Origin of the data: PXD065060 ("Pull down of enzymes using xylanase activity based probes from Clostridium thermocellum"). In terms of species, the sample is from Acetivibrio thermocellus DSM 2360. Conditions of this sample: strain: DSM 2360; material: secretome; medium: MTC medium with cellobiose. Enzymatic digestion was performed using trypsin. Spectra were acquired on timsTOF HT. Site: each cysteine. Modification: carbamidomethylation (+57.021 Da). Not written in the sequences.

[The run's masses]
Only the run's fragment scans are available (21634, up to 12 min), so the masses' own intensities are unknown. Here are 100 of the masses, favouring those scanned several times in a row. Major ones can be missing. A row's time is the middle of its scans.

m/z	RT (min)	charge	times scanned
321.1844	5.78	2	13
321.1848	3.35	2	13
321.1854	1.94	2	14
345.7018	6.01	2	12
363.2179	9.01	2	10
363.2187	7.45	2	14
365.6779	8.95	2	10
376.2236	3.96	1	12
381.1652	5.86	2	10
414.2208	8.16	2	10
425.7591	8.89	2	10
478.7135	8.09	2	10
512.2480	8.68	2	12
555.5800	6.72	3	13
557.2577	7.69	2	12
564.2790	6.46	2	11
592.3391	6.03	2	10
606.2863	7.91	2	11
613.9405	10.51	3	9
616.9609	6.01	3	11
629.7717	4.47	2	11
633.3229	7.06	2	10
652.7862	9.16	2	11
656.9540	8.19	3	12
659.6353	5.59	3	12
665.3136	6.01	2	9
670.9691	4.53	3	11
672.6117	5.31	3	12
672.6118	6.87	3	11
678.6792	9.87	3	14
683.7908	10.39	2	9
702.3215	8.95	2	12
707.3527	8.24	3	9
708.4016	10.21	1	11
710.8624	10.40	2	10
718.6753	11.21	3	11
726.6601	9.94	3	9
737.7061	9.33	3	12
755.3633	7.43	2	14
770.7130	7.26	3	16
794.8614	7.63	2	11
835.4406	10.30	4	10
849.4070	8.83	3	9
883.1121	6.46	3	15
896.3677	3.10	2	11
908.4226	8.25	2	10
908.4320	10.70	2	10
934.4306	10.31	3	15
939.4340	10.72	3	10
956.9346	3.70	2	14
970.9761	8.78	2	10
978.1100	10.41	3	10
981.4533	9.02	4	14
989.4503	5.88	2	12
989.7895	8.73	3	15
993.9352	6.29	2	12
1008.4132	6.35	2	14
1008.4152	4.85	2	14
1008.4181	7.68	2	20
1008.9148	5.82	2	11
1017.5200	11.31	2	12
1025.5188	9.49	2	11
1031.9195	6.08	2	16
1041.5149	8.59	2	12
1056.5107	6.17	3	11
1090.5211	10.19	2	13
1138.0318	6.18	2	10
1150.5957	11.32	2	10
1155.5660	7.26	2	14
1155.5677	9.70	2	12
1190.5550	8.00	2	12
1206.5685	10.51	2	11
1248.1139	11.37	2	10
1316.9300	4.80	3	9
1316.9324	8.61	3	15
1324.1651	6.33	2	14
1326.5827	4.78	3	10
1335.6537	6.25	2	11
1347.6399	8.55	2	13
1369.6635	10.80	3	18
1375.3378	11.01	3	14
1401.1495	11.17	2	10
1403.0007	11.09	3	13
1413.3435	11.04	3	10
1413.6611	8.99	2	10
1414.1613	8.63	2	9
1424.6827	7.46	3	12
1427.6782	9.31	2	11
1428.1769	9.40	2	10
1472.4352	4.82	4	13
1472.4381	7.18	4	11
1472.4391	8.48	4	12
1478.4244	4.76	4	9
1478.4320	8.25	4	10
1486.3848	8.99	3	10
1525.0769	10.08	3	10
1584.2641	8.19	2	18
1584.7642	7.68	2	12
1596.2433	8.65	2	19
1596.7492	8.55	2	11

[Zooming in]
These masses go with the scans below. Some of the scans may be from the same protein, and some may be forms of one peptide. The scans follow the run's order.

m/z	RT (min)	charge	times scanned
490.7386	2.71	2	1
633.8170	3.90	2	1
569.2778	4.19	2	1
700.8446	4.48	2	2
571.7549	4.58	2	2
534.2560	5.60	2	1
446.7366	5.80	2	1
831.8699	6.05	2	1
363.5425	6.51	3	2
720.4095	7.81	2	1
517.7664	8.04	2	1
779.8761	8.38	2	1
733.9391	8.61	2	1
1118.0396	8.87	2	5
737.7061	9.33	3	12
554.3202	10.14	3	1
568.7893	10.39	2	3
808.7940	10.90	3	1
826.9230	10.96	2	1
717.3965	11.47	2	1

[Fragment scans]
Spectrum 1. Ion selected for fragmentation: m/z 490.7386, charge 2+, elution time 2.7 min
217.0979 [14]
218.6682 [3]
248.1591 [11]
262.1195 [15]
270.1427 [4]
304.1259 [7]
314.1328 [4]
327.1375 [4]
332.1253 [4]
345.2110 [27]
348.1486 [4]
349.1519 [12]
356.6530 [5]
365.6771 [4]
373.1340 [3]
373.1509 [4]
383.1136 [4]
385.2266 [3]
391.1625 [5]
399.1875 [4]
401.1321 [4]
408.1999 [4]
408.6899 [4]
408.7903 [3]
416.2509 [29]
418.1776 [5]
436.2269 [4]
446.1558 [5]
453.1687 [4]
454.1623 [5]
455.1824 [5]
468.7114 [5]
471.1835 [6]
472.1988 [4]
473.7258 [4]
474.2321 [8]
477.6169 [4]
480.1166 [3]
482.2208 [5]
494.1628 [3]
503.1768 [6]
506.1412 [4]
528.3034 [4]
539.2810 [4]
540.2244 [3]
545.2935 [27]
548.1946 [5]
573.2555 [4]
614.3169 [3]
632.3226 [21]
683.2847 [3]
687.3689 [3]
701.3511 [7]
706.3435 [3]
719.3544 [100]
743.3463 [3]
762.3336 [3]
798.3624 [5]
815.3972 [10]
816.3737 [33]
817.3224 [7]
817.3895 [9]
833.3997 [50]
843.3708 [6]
Peak identities: y(2) = 248.1591 | y(3) = 345.2110 | y(4) = 416.2509 | y(5) = 545.2935 | y(6) = 632.3226 | y(7) = 719.3544 | y(8) = 833.3997 | b(2) = 262.1195 | b(3) = 349.1519 | y(6)-H2O = 614.3169 | y(7)-H2O = 701.3511 | y(8)-H2O = 815.3972 | y(8)-NH3 = 816.3737 | y(8)-H2O++ = 408.1999 | y(8)-NH3++ = 408.6899 | b(3)-NH3 = 332.1253 | b(4)-H2O = 418.1776 | b(5)-NH3 = 548.1946 | b(8)-NH3 = 817.3224 | precursor-NH3++ = 482.2208 | int. APT = 270.1427 | int. EAPT = 399.1875
Sequence: FNSSEAPTK, 99%

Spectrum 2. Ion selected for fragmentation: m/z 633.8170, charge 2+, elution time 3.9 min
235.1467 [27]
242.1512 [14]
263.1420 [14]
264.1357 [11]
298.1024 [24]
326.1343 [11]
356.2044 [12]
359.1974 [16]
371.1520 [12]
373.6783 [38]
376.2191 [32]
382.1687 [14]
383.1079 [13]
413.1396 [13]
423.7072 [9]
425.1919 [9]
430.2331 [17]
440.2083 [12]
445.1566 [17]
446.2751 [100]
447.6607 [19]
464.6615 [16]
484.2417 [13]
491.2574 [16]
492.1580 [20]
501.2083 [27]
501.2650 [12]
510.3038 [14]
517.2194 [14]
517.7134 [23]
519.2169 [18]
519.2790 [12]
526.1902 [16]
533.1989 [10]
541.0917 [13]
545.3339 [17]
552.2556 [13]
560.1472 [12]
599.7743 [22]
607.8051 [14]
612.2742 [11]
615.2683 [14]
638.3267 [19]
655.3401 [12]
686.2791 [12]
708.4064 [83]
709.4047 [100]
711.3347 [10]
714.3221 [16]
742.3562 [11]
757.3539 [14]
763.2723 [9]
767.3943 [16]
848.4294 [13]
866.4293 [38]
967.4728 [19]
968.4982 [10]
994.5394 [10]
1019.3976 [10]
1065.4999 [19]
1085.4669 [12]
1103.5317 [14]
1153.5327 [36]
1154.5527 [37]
Peak identities: y(3) = 376.2191 | y(7) = 866.4293 | y(8) = 967.4728 | y(8)++ = 484.2417 | y(10) = 1153.5327 | y(3)-NH3 = 359.1974 | y(7)-H2O = 848.4294
Sequence: IGETTQFNTQK, 90%

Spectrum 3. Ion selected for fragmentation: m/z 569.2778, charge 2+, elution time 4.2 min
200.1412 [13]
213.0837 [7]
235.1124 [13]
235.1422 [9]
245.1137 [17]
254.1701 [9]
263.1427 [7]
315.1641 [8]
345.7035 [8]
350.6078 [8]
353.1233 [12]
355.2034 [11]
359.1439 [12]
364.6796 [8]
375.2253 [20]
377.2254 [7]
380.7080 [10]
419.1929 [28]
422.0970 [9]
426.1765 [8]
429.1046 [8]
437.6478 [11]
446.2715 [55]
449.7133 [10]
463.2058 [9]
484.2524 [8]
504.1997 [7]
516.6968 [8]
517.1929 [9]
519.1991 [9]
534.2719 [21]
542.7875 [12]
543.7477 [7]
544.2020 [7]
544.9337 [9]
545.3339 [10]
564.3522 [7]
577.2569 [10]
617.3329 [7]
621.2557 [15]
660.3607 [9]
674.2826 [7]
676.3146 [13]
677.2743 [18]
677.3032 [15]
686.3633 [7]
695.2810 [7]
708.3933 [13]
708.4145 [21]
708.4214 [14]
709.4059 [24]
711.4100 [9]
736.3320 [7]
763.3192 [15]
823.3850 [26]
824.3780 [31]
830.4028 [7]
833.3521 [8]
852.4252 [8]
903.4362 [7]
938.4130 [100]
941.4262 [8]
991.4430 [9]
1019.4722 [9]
Peak identities: y(3) = 375.2253 | y(6) = 676.3146 | y(7) = 823.3850 | y(8) = 938.4130 | b(2) = 200.1412 | b(3) = 315.1641 | b(5) = 577.2569 | b(7) = 763.3192 | b(9) = 991.4430 | y(2)-NH3 = 245.1137 | b(6)-H2O = 674.2826
Sequence: AKDFDDALDK, 99%

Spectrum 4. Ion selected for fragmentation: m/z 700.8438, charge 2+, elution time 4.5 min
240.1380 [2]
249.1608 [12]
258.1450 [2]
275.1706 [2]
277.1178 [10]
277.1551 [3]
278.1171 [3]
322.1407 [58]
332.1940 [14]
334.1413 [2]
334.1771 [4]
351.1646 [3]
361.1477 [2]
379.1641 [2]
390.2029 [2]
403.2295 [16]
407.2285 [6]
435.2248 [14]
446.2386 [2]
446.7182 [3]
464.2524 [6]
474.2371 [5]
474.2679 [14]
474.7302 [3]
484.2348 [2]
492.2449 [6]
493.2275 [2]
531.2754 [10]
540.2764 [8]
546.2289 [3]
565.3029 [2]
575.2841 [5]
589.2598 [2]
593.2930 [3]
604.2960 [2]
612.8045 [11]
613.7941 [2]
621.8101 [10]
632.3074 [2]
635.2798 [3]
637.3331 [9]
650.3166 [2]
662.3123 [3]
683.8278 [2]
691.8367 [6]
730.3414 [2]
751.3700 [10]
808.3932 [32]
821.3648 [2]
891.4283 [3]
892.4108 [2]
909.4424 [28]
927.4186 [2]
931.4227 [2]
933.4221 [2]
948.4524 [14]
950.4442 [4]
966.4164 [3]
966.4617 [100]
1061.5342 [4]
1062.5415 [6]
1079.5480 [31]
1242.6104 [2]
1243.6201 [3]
Peak identities: y(2) = 275.1706 | y(3) = 332.1940 | y(4) = 403.2295 | y(5) = 474.2679 | y(6) = 637.3331 | y(7) = 751.3700 | y(8) = 808.3932 | y(9) = 909.4424 | y(10) = 966.4617 | y(11) = 1079.5480 | y(11)++ = 540.2764 | y(12) = 1242.6104 | y(12)++ = 621.8101 | b(3) = 322.1407 | b(4) = 435.2248 | b(5) = 492.2449 | b(6) = 593.2930 | b(7) = 650.3166 | b(9) = 927.4186 | y(2)-NH3 = 258.1450 | y(9)-H2O = 891.4283 | y(9)-NH3 = 892.4108 | y(9)-NH3++ = 446.7182 | y(10)-H2O = 948.4524 | y(10)-H2O++ = 474.7302 | y(11)-H2O = 1061.5342 | y(11)-H2O++ = 531.2754 | y(12)-H2O++ = 612.8045 | b(5)-H2O = 474.2371 | b(6)-H2O = 575.2841 | b(7)-H2O = 632.3074 | a(4) = 407.2285 | a(5) = 464.2524 | precursor-H2O++ = 691.8367 | int. YL-CO = 249.1608 | int. YL = 277.1551 | int. YLG = 334.1771 | y(12) 13C = 1243.6201
Sequence: SAYLGTGNYAAGQK, 99%

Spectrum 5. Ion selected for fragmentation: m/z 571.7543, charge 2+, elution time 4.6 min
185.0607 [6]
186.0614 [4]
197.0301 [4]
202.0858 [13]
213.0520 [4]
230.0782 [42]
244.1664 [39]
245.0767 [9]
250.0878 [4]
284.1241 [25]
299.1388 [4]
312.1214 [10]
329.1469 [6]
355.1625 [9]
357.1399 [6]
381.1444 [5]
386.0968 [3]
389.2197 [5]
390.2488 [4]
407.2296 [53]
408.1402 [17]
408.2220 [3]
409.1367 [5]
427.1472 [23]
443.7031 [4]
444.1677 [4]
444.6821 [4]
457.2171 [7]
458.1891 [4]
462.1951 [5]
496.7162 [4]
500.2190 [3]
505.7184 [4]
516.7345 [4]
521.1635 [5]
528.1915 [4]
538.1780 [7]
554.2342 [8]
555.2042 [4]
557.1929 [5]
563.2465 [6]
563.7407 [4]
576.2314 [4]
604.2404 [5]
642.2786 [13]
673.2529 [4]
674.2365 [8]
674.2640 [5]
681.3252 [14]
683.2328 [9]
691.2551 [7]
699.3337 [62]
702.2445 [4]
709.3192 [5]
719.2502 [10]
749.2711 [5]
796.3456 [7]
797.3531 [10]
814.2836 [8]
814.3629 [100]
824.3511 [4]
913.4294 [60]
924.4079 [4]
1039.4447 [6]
Peak identities: y(2) = 244.1664 | y(3) = 407.2296 | y(5) = 699.3337 | y(6) = 814.3629 | y(7) = 913.4294 | y(7)++ = 457.2171 | b(2) = 230.0782 | b(3) = 329.1469 | b(4) = 444.1677 | y(3)-H2O = 389.2197 | y(5)-H2O = 681.3252 | y(6)-H2O = 796.3456 | y(8)-NH3++ = 505.7184 | b(2)-NH3 = 213.0520 | b(3)-NH3 = 312.1214 | b(4)-NH3 = 427.1472 | b(5)-H2O = 555.2042 | b(6)-NH3 = 719.2502 | a(2) = 202.0858 | precursor-NH3++ = 563.2465 | int. DE = 245.0767 | int. DEY = 408.1402 | int. NVDE = 458.1891
Sequence: DNVDEYYPK, 99%

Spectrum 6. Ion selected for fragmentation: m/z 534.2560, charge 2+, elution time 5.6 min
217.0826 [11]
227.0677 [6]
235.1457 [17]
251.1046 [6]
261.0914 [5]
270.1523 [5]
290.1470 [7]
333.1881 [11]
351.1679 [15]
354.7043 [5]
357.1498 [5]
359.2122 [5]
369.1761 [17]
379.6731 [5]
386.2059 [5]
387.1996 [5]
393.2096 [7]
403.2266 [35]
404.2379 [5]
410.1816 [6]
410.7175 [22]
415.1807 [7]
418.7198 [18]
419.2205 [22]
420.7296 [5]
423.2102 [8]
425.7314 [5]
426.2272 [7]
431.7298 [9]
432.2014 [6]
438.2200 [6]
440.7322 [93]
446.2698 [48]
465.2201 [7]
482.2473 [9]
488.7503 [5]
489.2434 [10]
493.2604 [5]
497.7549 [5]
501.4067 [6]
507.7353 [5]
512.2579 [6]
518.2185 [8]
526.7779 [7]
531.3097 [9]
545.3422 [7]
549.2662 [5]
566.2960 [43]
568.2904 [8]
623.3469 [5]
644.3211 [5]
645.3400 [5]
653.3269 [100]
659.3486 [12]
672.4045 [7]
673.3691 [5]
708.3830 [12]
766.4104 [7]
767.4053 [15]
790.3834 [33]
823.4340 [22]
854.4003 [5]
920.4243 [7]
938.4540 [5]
Peak identities: y(2) = 290.1470 | y(3) = 403.2266 | y(4) = 566.2960 | y(5) = 653.3269 | y(6) = 766.4104 | y(7) = 823.4340 | y(8) = 938.4540 | b(4) = 415.1807 | y(3)-NH3 = 386.2059 | y(4)-NH3 = 549.2662 | b(2)-H2O = 227.0677 | a(2) = 217.0826
Sequence: EDGLSYIDR, 99%

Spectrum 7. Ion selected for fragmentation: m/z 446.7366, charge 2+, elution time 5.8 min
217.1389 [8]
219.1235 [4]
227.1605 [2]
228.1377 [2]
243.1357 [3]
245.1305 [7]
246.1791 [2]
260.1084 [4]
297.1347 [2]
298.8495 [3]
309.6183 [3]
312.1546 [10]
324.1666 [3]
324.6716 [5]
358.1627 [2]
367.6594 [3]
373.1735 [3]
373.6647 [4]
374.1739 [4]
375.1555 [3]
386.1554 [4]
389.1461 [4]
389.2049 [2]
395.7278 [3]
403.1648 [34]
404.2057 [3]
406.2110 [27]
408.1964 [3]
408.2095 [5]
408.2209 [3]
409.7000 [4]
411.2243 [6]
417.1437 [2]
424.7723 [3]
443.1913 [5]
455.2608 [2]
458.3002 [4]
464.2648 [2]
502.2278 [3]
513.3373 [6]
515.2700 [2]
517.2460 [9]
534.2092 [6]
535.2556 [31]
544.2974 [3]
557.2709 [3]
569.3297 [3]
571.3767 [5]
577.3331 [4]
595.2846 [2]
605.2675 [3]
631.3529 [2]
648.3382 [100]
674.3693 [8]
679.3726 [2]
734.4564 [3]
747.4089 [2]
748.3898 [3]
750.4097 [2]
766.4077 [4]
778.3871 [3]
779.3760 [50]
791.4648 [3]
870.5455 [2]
Peak identities: y(2) = 246.1791 | y(3) = 406.2110 | y(4) = 535.2556 | y(5) = 648.3382 | y(5)++ = 324.6716 | y(6) = 779.3760 | b(2) = 245.1305 | y(4)-H2O = 517.2460 | a(2) = 217.1389 | int. MLE = 374.1739 | int. ECV = 389.1461 | int. LEC = 403.1648 | int. LECV = 502.2278
Sequence: LMLECVK, 98%

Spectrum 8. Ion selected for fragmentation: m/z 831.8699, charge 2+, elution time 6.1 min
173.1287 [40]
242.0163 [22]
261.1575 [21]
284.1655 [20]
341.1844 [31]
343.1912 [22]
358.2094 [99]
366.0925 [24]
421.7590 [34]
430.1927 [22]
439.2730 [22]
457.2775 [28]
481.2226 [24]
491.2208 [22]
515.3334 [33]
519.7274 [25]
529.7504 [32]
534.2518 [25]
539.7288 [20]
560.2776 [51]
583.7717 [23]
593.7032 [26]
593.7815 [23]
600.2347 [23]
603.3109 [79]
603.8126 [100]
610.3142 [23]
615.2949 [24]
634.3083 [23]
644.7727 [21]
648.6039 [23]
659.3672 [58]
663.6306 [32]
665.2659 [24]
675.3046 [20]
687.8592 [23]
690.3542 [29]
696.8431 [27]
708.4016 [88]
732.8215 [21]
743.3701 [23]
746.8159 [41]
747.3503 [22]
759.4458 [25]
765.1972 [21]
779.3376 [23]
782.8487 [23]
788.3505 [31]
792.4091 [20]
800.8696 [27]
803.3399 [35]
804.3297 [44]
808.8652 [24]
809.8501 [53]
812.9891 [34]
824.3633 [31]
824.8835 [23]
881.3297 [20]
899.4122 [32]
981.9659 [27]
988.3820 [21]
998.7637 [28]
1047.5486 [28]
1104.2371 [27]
Peak identities: y(2) = 261.1575 | y(3) = 358.2094 | y(4) = 457.2775 | y(11)++ = 675.3046 | y(12)++ = 732.8215 | y(3)-NH3 = 341.1844 | y(5)-NH3 = 603.3109
Sequence: TPDPECDLDYVPNK, 90%

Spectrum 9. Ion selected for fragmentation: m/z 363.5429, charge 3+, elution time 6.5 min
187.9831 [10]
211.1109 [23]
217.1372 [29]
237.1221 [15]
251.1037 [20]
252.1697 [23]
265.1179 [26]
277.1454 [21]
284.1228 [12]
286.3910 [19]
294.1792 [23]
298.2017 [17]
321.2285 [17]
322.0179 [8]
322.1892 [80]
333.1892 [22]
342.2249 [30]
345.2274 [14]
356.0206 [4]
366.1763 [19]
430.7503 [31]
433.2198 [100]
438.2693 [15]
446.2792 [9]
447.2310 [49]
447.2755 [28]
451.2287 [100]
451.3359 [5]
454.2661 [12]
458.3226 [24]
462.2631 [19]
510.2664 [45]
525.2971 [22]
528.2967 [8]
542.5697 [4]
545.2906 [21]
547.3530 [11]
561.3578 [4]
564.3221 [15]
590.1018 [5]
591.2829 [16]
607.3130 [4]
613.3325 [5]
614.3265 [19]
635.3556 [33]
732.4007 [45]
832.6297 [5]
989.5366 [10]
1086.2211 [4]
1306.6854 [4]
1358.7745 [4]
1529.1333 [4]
Peak identities: y(2) = 322.1892 | y(3) = 451.2287 | y(4) = 564.3221 | y(5) = 635.3556 | y(6) = 732.4007 | y(7)++ = 430.7503 | b(4) = 454.2661 | b(5) = 525.2971 | y(3)-H2O = 433.2198 | b(2)-H2O = 211.1109
Sequence: DLKPAIEFR, 99%

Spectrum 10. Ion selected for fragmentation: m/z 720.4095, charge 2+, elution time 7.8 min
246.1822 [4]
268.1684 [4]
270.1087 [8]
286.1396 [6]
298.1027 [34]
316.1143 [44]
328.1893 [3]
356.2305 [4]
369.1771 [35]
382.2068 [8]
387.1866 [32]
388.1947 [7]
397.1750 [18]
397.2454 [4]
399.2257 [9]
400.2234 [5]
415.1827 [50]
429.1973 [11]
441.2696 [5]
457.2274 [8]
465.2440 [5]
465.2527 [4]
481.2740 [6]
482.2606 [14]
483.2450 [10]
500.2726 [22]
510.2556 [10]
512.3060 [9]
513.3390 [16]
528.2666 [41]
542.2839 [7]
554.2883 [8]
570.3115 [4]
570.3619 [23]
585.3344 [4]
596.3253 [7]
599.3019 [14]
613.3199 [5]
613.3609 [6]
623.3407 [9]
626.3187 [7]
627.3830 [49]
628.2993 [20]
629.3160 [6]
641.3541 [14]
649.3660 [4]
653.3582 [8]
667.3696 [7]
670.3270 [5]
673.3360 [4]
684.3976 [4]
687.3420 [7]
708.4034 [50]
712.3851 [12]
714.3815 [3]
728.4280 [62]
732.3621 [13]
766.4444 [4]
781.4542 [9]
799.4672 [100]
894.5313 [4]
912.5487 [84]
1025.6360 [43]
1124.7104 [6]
Peak identities: y(2) = 246.1822 | y(5) = 513.3390 | y(6) = 570.3619 | y(7) = 627.3830 | y(8) = 728.4280 | y(9) = 799.4672 | y(10) = 912.5487 | y(11) = 1025.6360 | y(12) = 1124.7104 | b(3) = 316.1143 | b(4) = 415.1827 | b(5) = 528.2666 | b(6) = 641.3541 | b(7) = 712.3851 | y(9)-H2O = 781.4542 | b(3)-H2O = 298.1027 | b(4)-H2O = 397.1750 | b(5)-H2O = 510.2556 | b(6)-H2O = 623.3407 | a(4) = 387.1866 | a(5) = 500.2726 | a(7) = 684.3976 | int. ADV = 286.1396 | int. DVI = 328.1893 | int. ADVI = 399.2257 | int. DVIL = 441.2696
Sequence: EADVILATGGPGLVK, 99%

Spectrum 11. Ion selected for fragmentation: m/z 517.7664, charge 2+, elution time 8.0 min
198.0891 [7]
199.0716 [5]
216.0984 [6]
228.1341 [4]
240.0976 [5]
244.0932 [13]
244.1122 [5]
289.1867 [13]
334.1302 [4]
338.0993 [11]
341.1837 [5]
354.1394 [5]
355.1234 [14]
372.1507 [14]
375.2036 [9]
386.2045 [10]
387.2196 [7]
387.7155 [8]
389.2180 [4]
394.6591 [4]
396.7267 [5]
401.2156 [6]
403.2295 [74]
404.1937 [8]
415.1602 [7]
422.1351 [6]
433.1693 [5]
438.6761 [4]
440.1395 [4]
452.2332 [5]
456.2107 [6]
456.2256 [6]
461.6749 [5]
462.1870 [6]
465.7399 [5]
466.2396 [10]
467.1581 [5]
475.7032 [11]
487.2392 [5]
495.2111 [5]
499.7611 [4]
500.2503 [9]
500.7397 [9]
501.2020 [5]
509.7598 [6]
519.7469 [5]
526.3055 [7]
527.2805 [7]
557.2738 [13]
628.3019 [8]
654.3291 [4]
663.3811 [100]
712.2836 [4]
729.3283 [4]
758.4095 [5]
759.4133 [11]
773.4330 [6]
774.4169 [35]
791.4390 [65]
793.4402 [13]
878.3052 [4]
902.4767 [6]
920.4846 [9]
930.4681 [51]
Peak identities: y(3) = 289.1867 | y(4) = 403.2295 | y(6) = 663.3811 | y(7) = 791.4390 | y(8) = 920.4846 | b(2) = 244.0932 | b(3) = 372.1507 | y(4)-NH3 = 386.2045 | y(7)-NH3 = 774.4169 | y(8)-H2O = 902.4767 | y(8)-NH3++ = 452.2332 | b(3)-H2O = 354.1394 | b(3)-NH3 = 355.1234 | a(2) = 216.0984 | int. IN = 228.1341 | int. FIN = 375.2036 | int. QFI = 389.2180
Sequence: NEQFINAAK, 99%

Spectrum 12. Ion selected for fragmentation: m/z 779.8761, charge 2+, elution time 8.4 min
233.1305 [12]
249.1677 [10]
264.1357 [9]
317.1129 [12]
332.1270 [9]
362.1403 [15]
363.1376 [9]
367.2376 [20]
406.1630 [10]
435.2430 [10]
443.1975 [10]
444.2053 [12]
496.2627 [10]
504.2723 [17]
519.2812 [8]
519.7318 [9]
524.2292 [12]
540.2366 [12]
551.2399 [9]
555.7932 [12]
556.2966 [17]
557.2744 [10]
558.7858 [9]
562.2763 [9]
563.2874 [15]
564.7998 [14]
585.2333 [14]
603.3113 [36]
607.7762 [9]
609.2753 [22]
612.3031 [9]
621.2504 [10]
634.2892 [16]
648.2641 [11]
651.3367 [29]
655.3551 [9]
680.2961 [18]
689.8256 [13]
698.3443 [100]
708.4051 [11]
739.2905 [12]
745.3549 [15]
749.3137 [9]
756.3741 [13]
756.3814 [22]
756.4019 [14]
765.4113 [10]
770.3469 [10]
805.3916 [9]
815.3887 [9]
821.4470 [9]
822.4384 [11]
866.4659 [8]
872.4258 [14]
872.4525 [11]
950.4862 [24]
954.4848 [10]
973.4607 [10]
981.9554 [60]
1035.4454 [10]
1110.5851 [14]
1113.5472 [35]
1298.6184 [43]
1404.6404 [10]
Peak identities: y(5) = 651.3367 | y(7) = 821.4470 | y(8) = 950.4862 | y(9) = 1113.5472 | y(9)++ = 557.2744 | y(11) = 1298.6184 | y(12)++ = 698.3443 | b(5) = 609.2753 | y(4)-H2O = 504.2723 | y(10)-H2O++ = 612.3031 | y(12)-NH3++ = 689.8256 | a(2) = 233.1305 | int. EEF = 406.1630
Sequence: YPGQYEGIEEFVK, 99%

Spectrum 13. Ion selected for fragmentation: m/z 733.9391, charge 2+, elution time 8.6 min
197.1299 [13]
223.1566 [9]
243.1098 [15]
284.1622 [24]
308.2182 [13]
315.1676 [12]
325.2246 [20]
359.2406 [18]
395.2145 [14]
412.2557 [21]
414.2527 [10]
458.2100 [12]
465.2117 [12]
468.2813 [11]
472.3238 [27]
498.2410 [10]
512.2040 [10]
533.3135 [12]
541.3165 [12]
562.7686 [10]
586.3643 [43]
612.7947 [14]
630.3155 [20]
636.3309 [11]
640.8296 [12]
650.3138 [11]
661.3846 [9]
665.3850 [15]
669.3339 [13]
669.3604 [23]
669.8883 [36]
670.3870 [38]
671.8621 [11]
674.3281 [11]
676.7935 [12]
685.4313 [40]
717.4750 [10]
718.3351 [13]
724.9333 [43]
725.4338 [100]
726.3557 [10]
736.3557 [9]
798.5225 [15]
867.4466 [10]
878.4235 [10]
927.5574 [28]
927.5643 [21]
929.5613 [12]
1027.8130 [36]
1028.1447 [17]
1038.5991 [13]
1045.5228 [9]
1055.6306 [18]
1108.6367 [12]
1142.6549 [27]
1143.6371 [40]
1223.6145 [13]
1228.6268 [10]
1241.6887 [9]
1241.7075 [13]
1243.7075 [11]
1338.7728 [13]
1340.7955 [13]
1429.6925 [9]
Peak identities: y(3) = 359.2406 | y(4) = 472.3238 | y(5) = 586.3643 | y(6) = 685.4313 | y(7) = 798.5225 | y(8) = 927.5643 | y(9) = 1055.6306 | y(10) = 1142.6549 | y(11) = 1241.7075 | y(12) = 1338.7728 | y(12)++ = 669.8883 | b(3) = 325.2246 | b(4) = 412.2557 | b(6) = 669.3604 | b(10) = 1108.6367 | y(9)-NH3 = 1038.5991 | y(12)-NH3++ = 661.3846 | precursor-H2O++ = 724.9333 | precursor-NH3++ = 725.4338 | int. PV = 197.1299 | int. PVS = 284.1622 | int. VSQ = 315.1676 | y(12)++ 13C = 670.3870
Sequence: KPVSQELVNILAR, 99%

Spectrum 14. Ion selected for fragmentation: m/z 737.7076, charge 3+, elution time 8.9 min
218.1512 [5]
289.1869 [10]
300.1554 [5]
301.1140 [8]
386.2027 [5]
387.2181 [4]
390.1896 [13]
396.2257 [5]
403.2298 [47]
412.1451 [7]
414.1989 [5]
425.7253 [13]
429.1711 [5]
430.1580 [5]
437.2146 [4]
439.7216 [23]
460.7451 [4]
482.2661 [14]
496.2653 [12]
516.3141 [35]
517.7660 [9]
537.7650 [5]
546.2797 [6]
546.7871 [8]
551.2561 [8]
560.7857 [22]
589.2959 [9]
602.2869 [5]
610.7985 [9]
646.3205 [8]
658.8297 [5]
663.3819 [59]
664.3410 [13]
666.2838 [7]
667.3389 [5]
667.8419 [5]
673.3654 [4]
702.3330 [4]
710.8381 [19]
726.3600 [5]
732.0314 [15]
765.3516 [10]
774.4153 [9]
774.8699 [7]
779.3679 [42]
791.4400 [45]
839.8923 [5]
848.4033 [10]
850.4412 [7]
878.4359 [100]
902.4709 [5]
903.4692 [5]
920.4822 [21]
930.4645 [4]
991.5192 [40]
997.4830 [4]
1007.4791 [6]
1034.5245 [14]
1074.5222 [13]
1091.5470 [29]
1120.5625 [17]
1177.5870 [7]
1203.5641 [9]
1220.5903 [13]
Compared with scan 11, the neutral mass is about 1176.58 Da heavier. Shared peaks include scan 11's y(3), y(4), y(6), y(7) and y(8).
Peak identities: y(2) = 218.1512 | y(3) = 289.1869 | y(4) = 403.2298 | y(5) = 516.3141 | y(6) = 663.3819 | y(7) = 791.4400 | y(7)++ = 396.2257 | y(8) = 920.4822 | y(8)++ = 460.7451 | y(9) = 1034.5245 | y(9)++ = 517.7660 | y(10) = 1091.5470 | y(10)++ = 546.2797 | y(11) = 1220.5903 | y(11)++ = 610.7985 | y(12)++ = 667.3389 | b(3) = 300.1554 | b(4) = 437.2146 | b(5) = 551.2561 | b(6) = 664.3410 | b(7) = 779.3679 | b(7)++ = 390.1896 | b(8) = 878.4359 | b(8)++ = 439.7216 | b(9) = 991.5192 | b(9)++ = 496.2653 | b(10) = 1120.5625 | b(10)++ = 560.7857 | b(11) = 1177.5870 | b(11)++ = 589.2959 | b(12)++ = 646.3205 | b(13)++ = 710.8381 | b(14)++ = 774.8699 | b(15)++ = 848.4033 | b(18)++ = 997.4830 | y(4)-NH3 = 386.2027 | y(7)-NH3 = 774.4153 | y(8)-H2O = 902.4709 | y(10)-NH3 = 1074.5222 | y(10)-NH3++ = 537.7650 | y(11)-NH3 = 1203.5641 | y(11)-NH3++ = 602.2869 | y(12)-NH3++ = 658.8297 | b(15)-NH3++ = 839.8923 | a(8) = 850.4412 | precursor-NH3+++ = 732.0314 | int. EGN = 301.1140 | int. LEGN = 414.1989 | int. GNEQ = 429.1711 | int. EGNE = 430.1580 | y(12)++ 13C = 667.8419
Sequence: LGEHNIDVLEGNEQFINAAK, 99%

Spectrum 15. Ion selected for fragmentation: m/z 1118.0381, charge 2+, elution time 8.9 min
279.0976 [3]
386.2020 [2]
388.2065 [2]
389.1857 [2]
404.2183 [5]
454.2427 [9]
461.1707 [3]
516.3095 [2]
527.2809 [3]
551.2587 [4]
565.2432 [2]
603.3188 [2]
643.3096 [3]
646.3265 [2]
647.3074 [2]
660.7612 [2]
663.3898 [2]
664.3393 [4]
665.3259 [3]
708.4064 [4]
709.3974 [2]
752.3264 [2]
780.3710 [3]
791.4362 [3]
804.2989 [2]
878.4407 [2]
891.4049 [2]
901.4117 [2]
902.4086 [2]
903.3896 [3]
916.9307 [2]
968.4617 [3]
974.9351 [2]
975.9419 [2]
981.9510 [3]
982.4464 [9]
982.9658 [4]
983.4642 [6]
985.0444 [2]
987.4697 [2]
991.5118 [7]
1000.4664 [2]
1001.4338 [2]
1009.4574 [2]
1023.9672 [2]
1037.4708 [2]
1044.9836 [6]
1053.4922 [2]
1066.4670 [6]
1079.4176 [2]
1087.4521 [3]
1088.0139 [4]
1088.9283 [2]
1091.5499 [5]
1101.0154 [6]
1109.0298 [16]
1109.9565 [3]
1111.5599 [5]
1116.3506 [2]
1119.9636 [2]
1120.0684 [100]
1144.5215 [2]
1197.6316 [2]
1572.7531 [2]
Relative to scan 14, the neutral mass is about 23.96 Da heavier. The peaks in common include scan 14's b(5), b(6), b(8), b(9), y(5), y(6), y(7) and y(10). Moved by the same mass, divided by the ion's charge: that scan's b(10) to 1144.5215, b(18)++ to 1009.4574.
Peak identities: y(5) = 516.3095 | y(6) = 663.3898 | y(7) = 791.4362 | y(10) = 1091.5499 | y(17)++ = 968.4617 | b(5) = 551.2587 | b(6) = 664.3393 | b(8) = 878.4407 | b(9) = 991.5118 | b(10) = 1144.5215 | b(16)++ = 916.9307 | b(18)++ = 1009.4574 | b(19)++ = 1044.9836 | y(4)-NH3 = 386.2020 | y(16)-NH3++ = 891.4049 | y(18)-H2O++ = 1023.9672 | b(6)-H2O = 646.3265 | b(6)-NH3 = 647.3074 | b(18)-H2O++ = 1000.4664 | precursor-H2O++ = 1109.0298
Sequence: LGEHNIDVLEGNEQFINAAK + an aluminium ion in place of three protons (+23.958 Da) (site open), 90%

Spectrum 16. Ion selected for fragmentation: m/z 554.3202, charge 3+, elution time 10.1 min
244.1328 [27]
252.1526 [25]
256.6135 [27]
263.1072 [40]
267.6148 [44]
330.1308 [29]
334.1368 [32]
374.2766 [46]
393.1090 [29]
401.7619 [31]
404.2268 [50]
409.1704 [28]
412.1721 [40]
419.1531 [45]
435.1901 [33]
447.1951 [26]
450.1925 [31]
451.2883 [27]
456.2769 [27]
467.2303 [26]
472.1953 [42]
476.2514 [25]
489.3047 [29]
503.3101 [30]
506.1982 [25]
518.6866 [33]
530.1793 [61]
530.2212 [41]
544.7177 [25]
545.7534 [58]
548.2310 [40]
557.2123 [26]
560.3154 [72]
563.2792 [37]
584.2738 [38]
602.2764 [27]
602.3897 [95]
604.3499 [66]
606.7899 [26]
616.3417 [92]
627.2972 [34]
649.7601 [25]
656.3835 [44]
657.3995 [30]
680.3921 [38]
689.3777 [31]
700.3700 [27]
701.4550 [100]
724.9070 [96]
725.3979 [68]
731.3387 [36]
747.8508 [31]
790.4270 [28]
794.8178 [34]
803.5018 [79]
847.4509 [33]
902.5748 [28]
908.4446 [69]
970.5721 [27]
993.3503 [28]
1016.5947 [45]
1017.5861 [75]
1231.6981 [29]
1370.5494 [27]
Peak identities: y(3) = 374.2766 | y(4) = 489.3047 | y(5) = 602.3897 | y(6) = 701.4550 | y(7)++ = 401.7619 | y(8)++ = 451.2883 | y(9) = 1016.5947 | y(12)++ = 689.3777 | y(13)++ = 724.9070 | y(12)-H2O++ = 680.3921 | int. DVD = 330.1308
Sequence: VLAFDVDVTVLDKVK, 99%

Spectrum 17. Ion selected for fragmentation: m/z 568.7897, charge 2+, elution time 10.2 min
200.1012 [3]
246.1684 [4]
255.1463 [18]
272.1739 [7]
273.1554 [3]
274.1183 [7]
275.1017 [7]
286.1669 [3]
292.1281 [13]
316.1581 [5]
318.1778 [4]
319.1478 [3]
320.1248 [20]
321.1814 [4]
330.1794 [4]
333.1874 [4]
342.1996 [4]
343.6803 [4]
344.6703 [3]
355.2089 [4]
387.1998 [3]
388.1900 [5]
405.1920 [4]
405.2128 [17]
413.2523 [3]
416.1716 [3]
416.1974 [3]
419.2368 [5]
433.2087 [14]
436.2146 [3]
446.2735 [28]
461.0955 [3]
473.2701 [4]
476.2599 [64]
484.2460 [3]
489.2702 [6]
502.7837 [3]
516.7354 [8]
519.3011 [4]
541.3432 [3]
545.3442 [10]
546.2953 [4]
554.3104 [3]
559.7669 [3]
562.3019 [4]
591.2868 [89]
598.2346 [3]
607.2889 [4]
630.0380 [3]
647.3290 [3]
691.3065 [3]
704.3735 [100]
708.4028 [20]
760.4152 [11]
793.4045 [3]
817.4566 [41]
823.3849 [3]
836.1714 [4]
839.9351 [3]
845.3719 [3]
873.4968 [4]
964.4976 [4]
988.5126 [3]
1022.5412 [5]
Peak identities: -
Sequence: no peptide assigned

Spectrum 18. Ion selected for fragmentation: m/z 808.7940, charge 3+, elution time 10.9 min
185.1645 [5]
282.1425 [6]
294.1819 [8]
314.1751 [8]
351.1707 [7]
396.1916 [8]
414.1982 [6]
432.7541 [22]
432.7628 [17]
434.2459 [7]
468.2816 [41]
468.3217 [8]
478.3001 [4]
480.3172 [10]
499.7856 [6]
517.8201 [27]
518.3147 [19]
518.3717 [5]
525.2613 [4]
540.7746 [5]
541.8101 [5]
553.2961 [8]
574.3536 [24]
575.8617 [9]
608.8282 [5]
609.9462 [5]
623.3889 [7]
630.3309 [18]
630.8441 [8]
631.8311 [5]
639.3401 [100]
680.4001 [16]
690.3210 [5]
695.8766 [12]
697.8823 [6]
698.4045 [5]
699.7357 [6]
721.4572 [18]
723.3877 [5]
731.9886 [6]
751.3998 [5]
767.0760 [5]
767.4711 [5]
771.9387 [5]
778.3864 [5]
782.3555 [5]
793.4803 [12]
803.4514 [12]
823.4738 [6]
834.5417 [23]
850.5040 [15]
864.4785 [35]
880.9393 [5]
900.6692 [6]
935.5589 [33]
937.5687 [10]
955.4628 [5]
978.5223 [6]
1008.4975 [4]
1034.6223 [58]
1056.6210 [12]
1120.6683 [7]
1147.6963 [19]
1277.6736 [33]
Peak identities: y(2) = 294.1819 | y(4) = 478.3001 | y(8) = 864.4785 | y(9) = 978.5223 | y(12) = 1277.6736 | y(12)++ = 639.3401 | y(13)++ = 695.8766 | b(3) = 314.1751 | b(7) = 680.4001 | b(8) = 793.4803 | b(10) = 935.5589 | b(11) = 1034.6223 | b(12) = 1147.6963 | y(12)-H2O++ = 630.3309 | y(15)-H2O++ = 771.9387 | int. PTTN = 414.1982 | int. PLGVI = 480.3172
Sequence: IAEPLGVIAAVIPTTNPTSTAIFK, 90%

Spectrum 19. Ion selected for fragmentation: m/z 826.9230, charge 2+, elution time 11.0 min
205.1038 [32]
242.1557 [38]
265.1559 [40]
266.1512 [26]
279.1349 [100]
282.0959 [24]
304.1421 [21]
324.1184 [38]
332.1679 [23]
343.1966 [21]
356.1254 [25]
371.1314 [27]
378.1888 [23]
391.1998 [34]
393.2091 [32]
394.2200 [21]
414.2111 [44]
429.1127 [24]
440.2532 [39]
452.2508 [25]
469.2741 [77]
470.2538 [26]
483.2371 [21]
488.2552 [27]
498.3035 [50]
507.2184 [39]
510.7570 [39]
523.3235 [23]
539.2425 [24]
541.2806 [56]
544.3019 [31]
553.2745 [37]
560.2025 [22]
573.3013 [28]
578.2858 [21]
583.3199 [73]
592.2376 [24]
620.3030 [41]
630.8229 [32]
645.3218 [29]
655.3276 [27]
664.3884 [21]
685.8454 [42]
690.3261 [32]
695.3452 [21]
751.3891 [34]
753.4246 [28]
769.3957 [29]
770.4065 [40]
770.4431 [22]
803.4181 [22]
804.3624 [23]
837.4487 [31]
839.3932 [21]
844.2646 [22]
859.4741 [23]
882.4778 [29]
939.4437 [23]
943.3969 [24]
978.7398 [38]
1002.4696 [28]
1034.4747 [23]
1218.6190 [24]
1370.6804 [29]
Peak identities: y(2) = 265.1559 | y(3) = 393.2091 | b(5) = 469.2741 | b(7) = 583.3199 | b(8) = 769.3957 | b(9) = 882.4778 | y(4)-NH3 = 539.2425 | b(5)-NH3 = 452.2508 | b(8)-H2O = 751.3891 | b(13)-H2O = 1370.6804
Sequence: AGINLGGWISQYQVF, 90%

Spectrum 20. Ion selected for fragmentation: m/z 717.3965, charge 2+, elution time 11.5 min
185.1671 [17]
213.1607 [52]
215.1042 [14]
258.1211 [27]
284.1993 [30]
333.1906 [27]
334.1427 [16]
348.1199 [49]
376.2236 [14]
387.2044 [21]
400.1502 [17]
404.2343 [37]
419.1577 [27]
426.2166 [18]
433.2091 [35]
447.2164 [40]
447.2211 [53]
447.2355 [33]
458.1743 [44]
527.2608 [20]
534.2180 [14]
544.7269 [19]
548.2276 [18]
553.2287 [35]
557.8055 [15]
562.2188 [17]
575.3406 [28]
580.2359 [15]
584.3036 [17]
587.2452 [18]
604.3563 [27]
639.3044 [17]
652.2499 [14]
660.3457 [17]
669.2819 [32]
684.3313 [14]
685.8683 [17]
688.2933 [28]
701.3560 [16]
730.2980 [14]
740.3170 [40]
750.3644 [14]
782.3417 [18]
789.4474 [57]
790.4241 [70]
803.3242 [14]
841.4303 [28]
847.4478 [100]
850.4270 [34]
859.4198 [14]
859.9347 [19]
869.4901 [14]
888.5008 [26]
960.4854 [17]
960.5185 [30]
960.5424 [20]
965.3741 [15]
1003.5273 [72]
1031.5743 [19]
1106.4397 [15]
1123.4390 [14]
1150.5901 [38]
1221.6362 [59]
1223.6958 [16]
Peak identities: y(5) = 575.3406 | y(7) = 789.4474 | y(8) = 888.5008 | y(9) = 1003.5273 | y(10) = 1150.5901 | y(11) = 1221.6362 | b(2) = 213.1607 | b(3) = 284.1993 | b(9) = 960.5185 | b(8)-H2O = 841.4303 | a(2) = 185.1671 | int. AFD = 334.1427 | int. AFDV = 433.2091 | int. LAFD = 447.2211
Sequence: VLAFDVDVTVLDK, 99%

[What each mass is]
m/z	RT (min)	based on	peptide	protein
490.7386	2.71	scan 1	FNSSEAPTK	Aldehyde-alcohol dehydrogenase (A3DCI2)
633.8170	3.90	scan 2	IGETTQFNTQK	Flagellin (A3DHK9)
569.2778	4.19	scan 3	AKDFDDALDK	Aldehyde-alcohol dehydrogenase (A3DCI2)
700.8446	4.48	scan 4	SAYLGTGNYAAGQK	Periplasmic binding protein/LacI transcriptional regulator (A3DCF2)
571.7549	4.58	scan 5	DNVDEYYPK	Periplasmic binding protein/LacI transcriptional regulator (A3DCF2)
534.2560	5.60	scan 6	EDGLSYIDR	celC
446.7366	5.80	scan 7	LMLECVK	celC
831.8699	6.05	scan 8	TPDPECDLDYVPNK	3-oxoacyl-[acyl-carrier-protein] synthase 2 (A3DDY7)
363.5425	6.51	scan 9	DLKPAIEFR	celC
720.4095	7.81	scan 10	EADVILATGGPGLVK	Aldehyde-alcohol dehydrogenase (A3DCI2)
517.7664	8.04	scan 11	NEQFINAAK	Trypsin (P00761) of Sus scrofa, a contaminant
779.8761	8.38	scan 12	YPGQYEGIEEFVK	celC
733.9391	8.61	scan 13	KPVSQELVNILAR	celC
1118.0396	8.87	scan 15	LGEHNIDVLEGNEQFINAAK, carrying an aluminium ion in place of three protons (+23.958 Da) at an undetermined site	Trypsin (P00761) of Sus scrofa, a contaminant
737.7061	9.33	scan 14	LGEHNIDVLEGNEQFINAAK	Trypsin (P00761) of Sus scrofa, a contaminant
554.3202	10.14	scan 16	VLAFDVDVTVLDKVK	Periplasmic binding protein/LacI transcriptional regulator (A3DCF2)
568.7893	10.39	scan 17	unlabelled	-
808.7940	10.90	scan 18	IAEPLGVIAAVIPTTNPTSTAIFK	Aldehyde-alcohol dehydrogenase (A3DCI2)
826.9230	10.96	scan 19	AGINLGGWISQYQVF	celC
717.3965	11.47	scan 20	VLAFDVDVTVLDK	Periplasmic binding protein/LacI transcriptional regulator (A3DCF2)

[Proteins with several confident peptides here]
- Scans 1, 3, 10 and 18: 4 peptides of Aldehyde-alcohol dehydrogenase (Cthe_0423, A3DCI2). These scans cover residues 108-131, 192-206, 352-361 and 758-766 of its 873 residues.
- Scans 4, 5, 16 and 20: 4 peptides of Periplasmic binding protein/LacI transcriptional regulator (Cthe_0393, A3DCF2). These scans cover residues 137-150, 249-263 and 312-320 of its 321 residues.
- Scans 6, 7, 9, 12, 13 and 19: 6 peptides of Endoglucanase C (celC, A3DJ77). These scans cover residues 6-20, 65-73, 152-158, 225-237, 261-269 and 328-340 of its 343 residues.
- Scans 11, 14 and 15: 2 peptides of Trypsin (P00761, Sus scrofa), a common contaminant. These scans cover residues 58-77 of its 231 residues.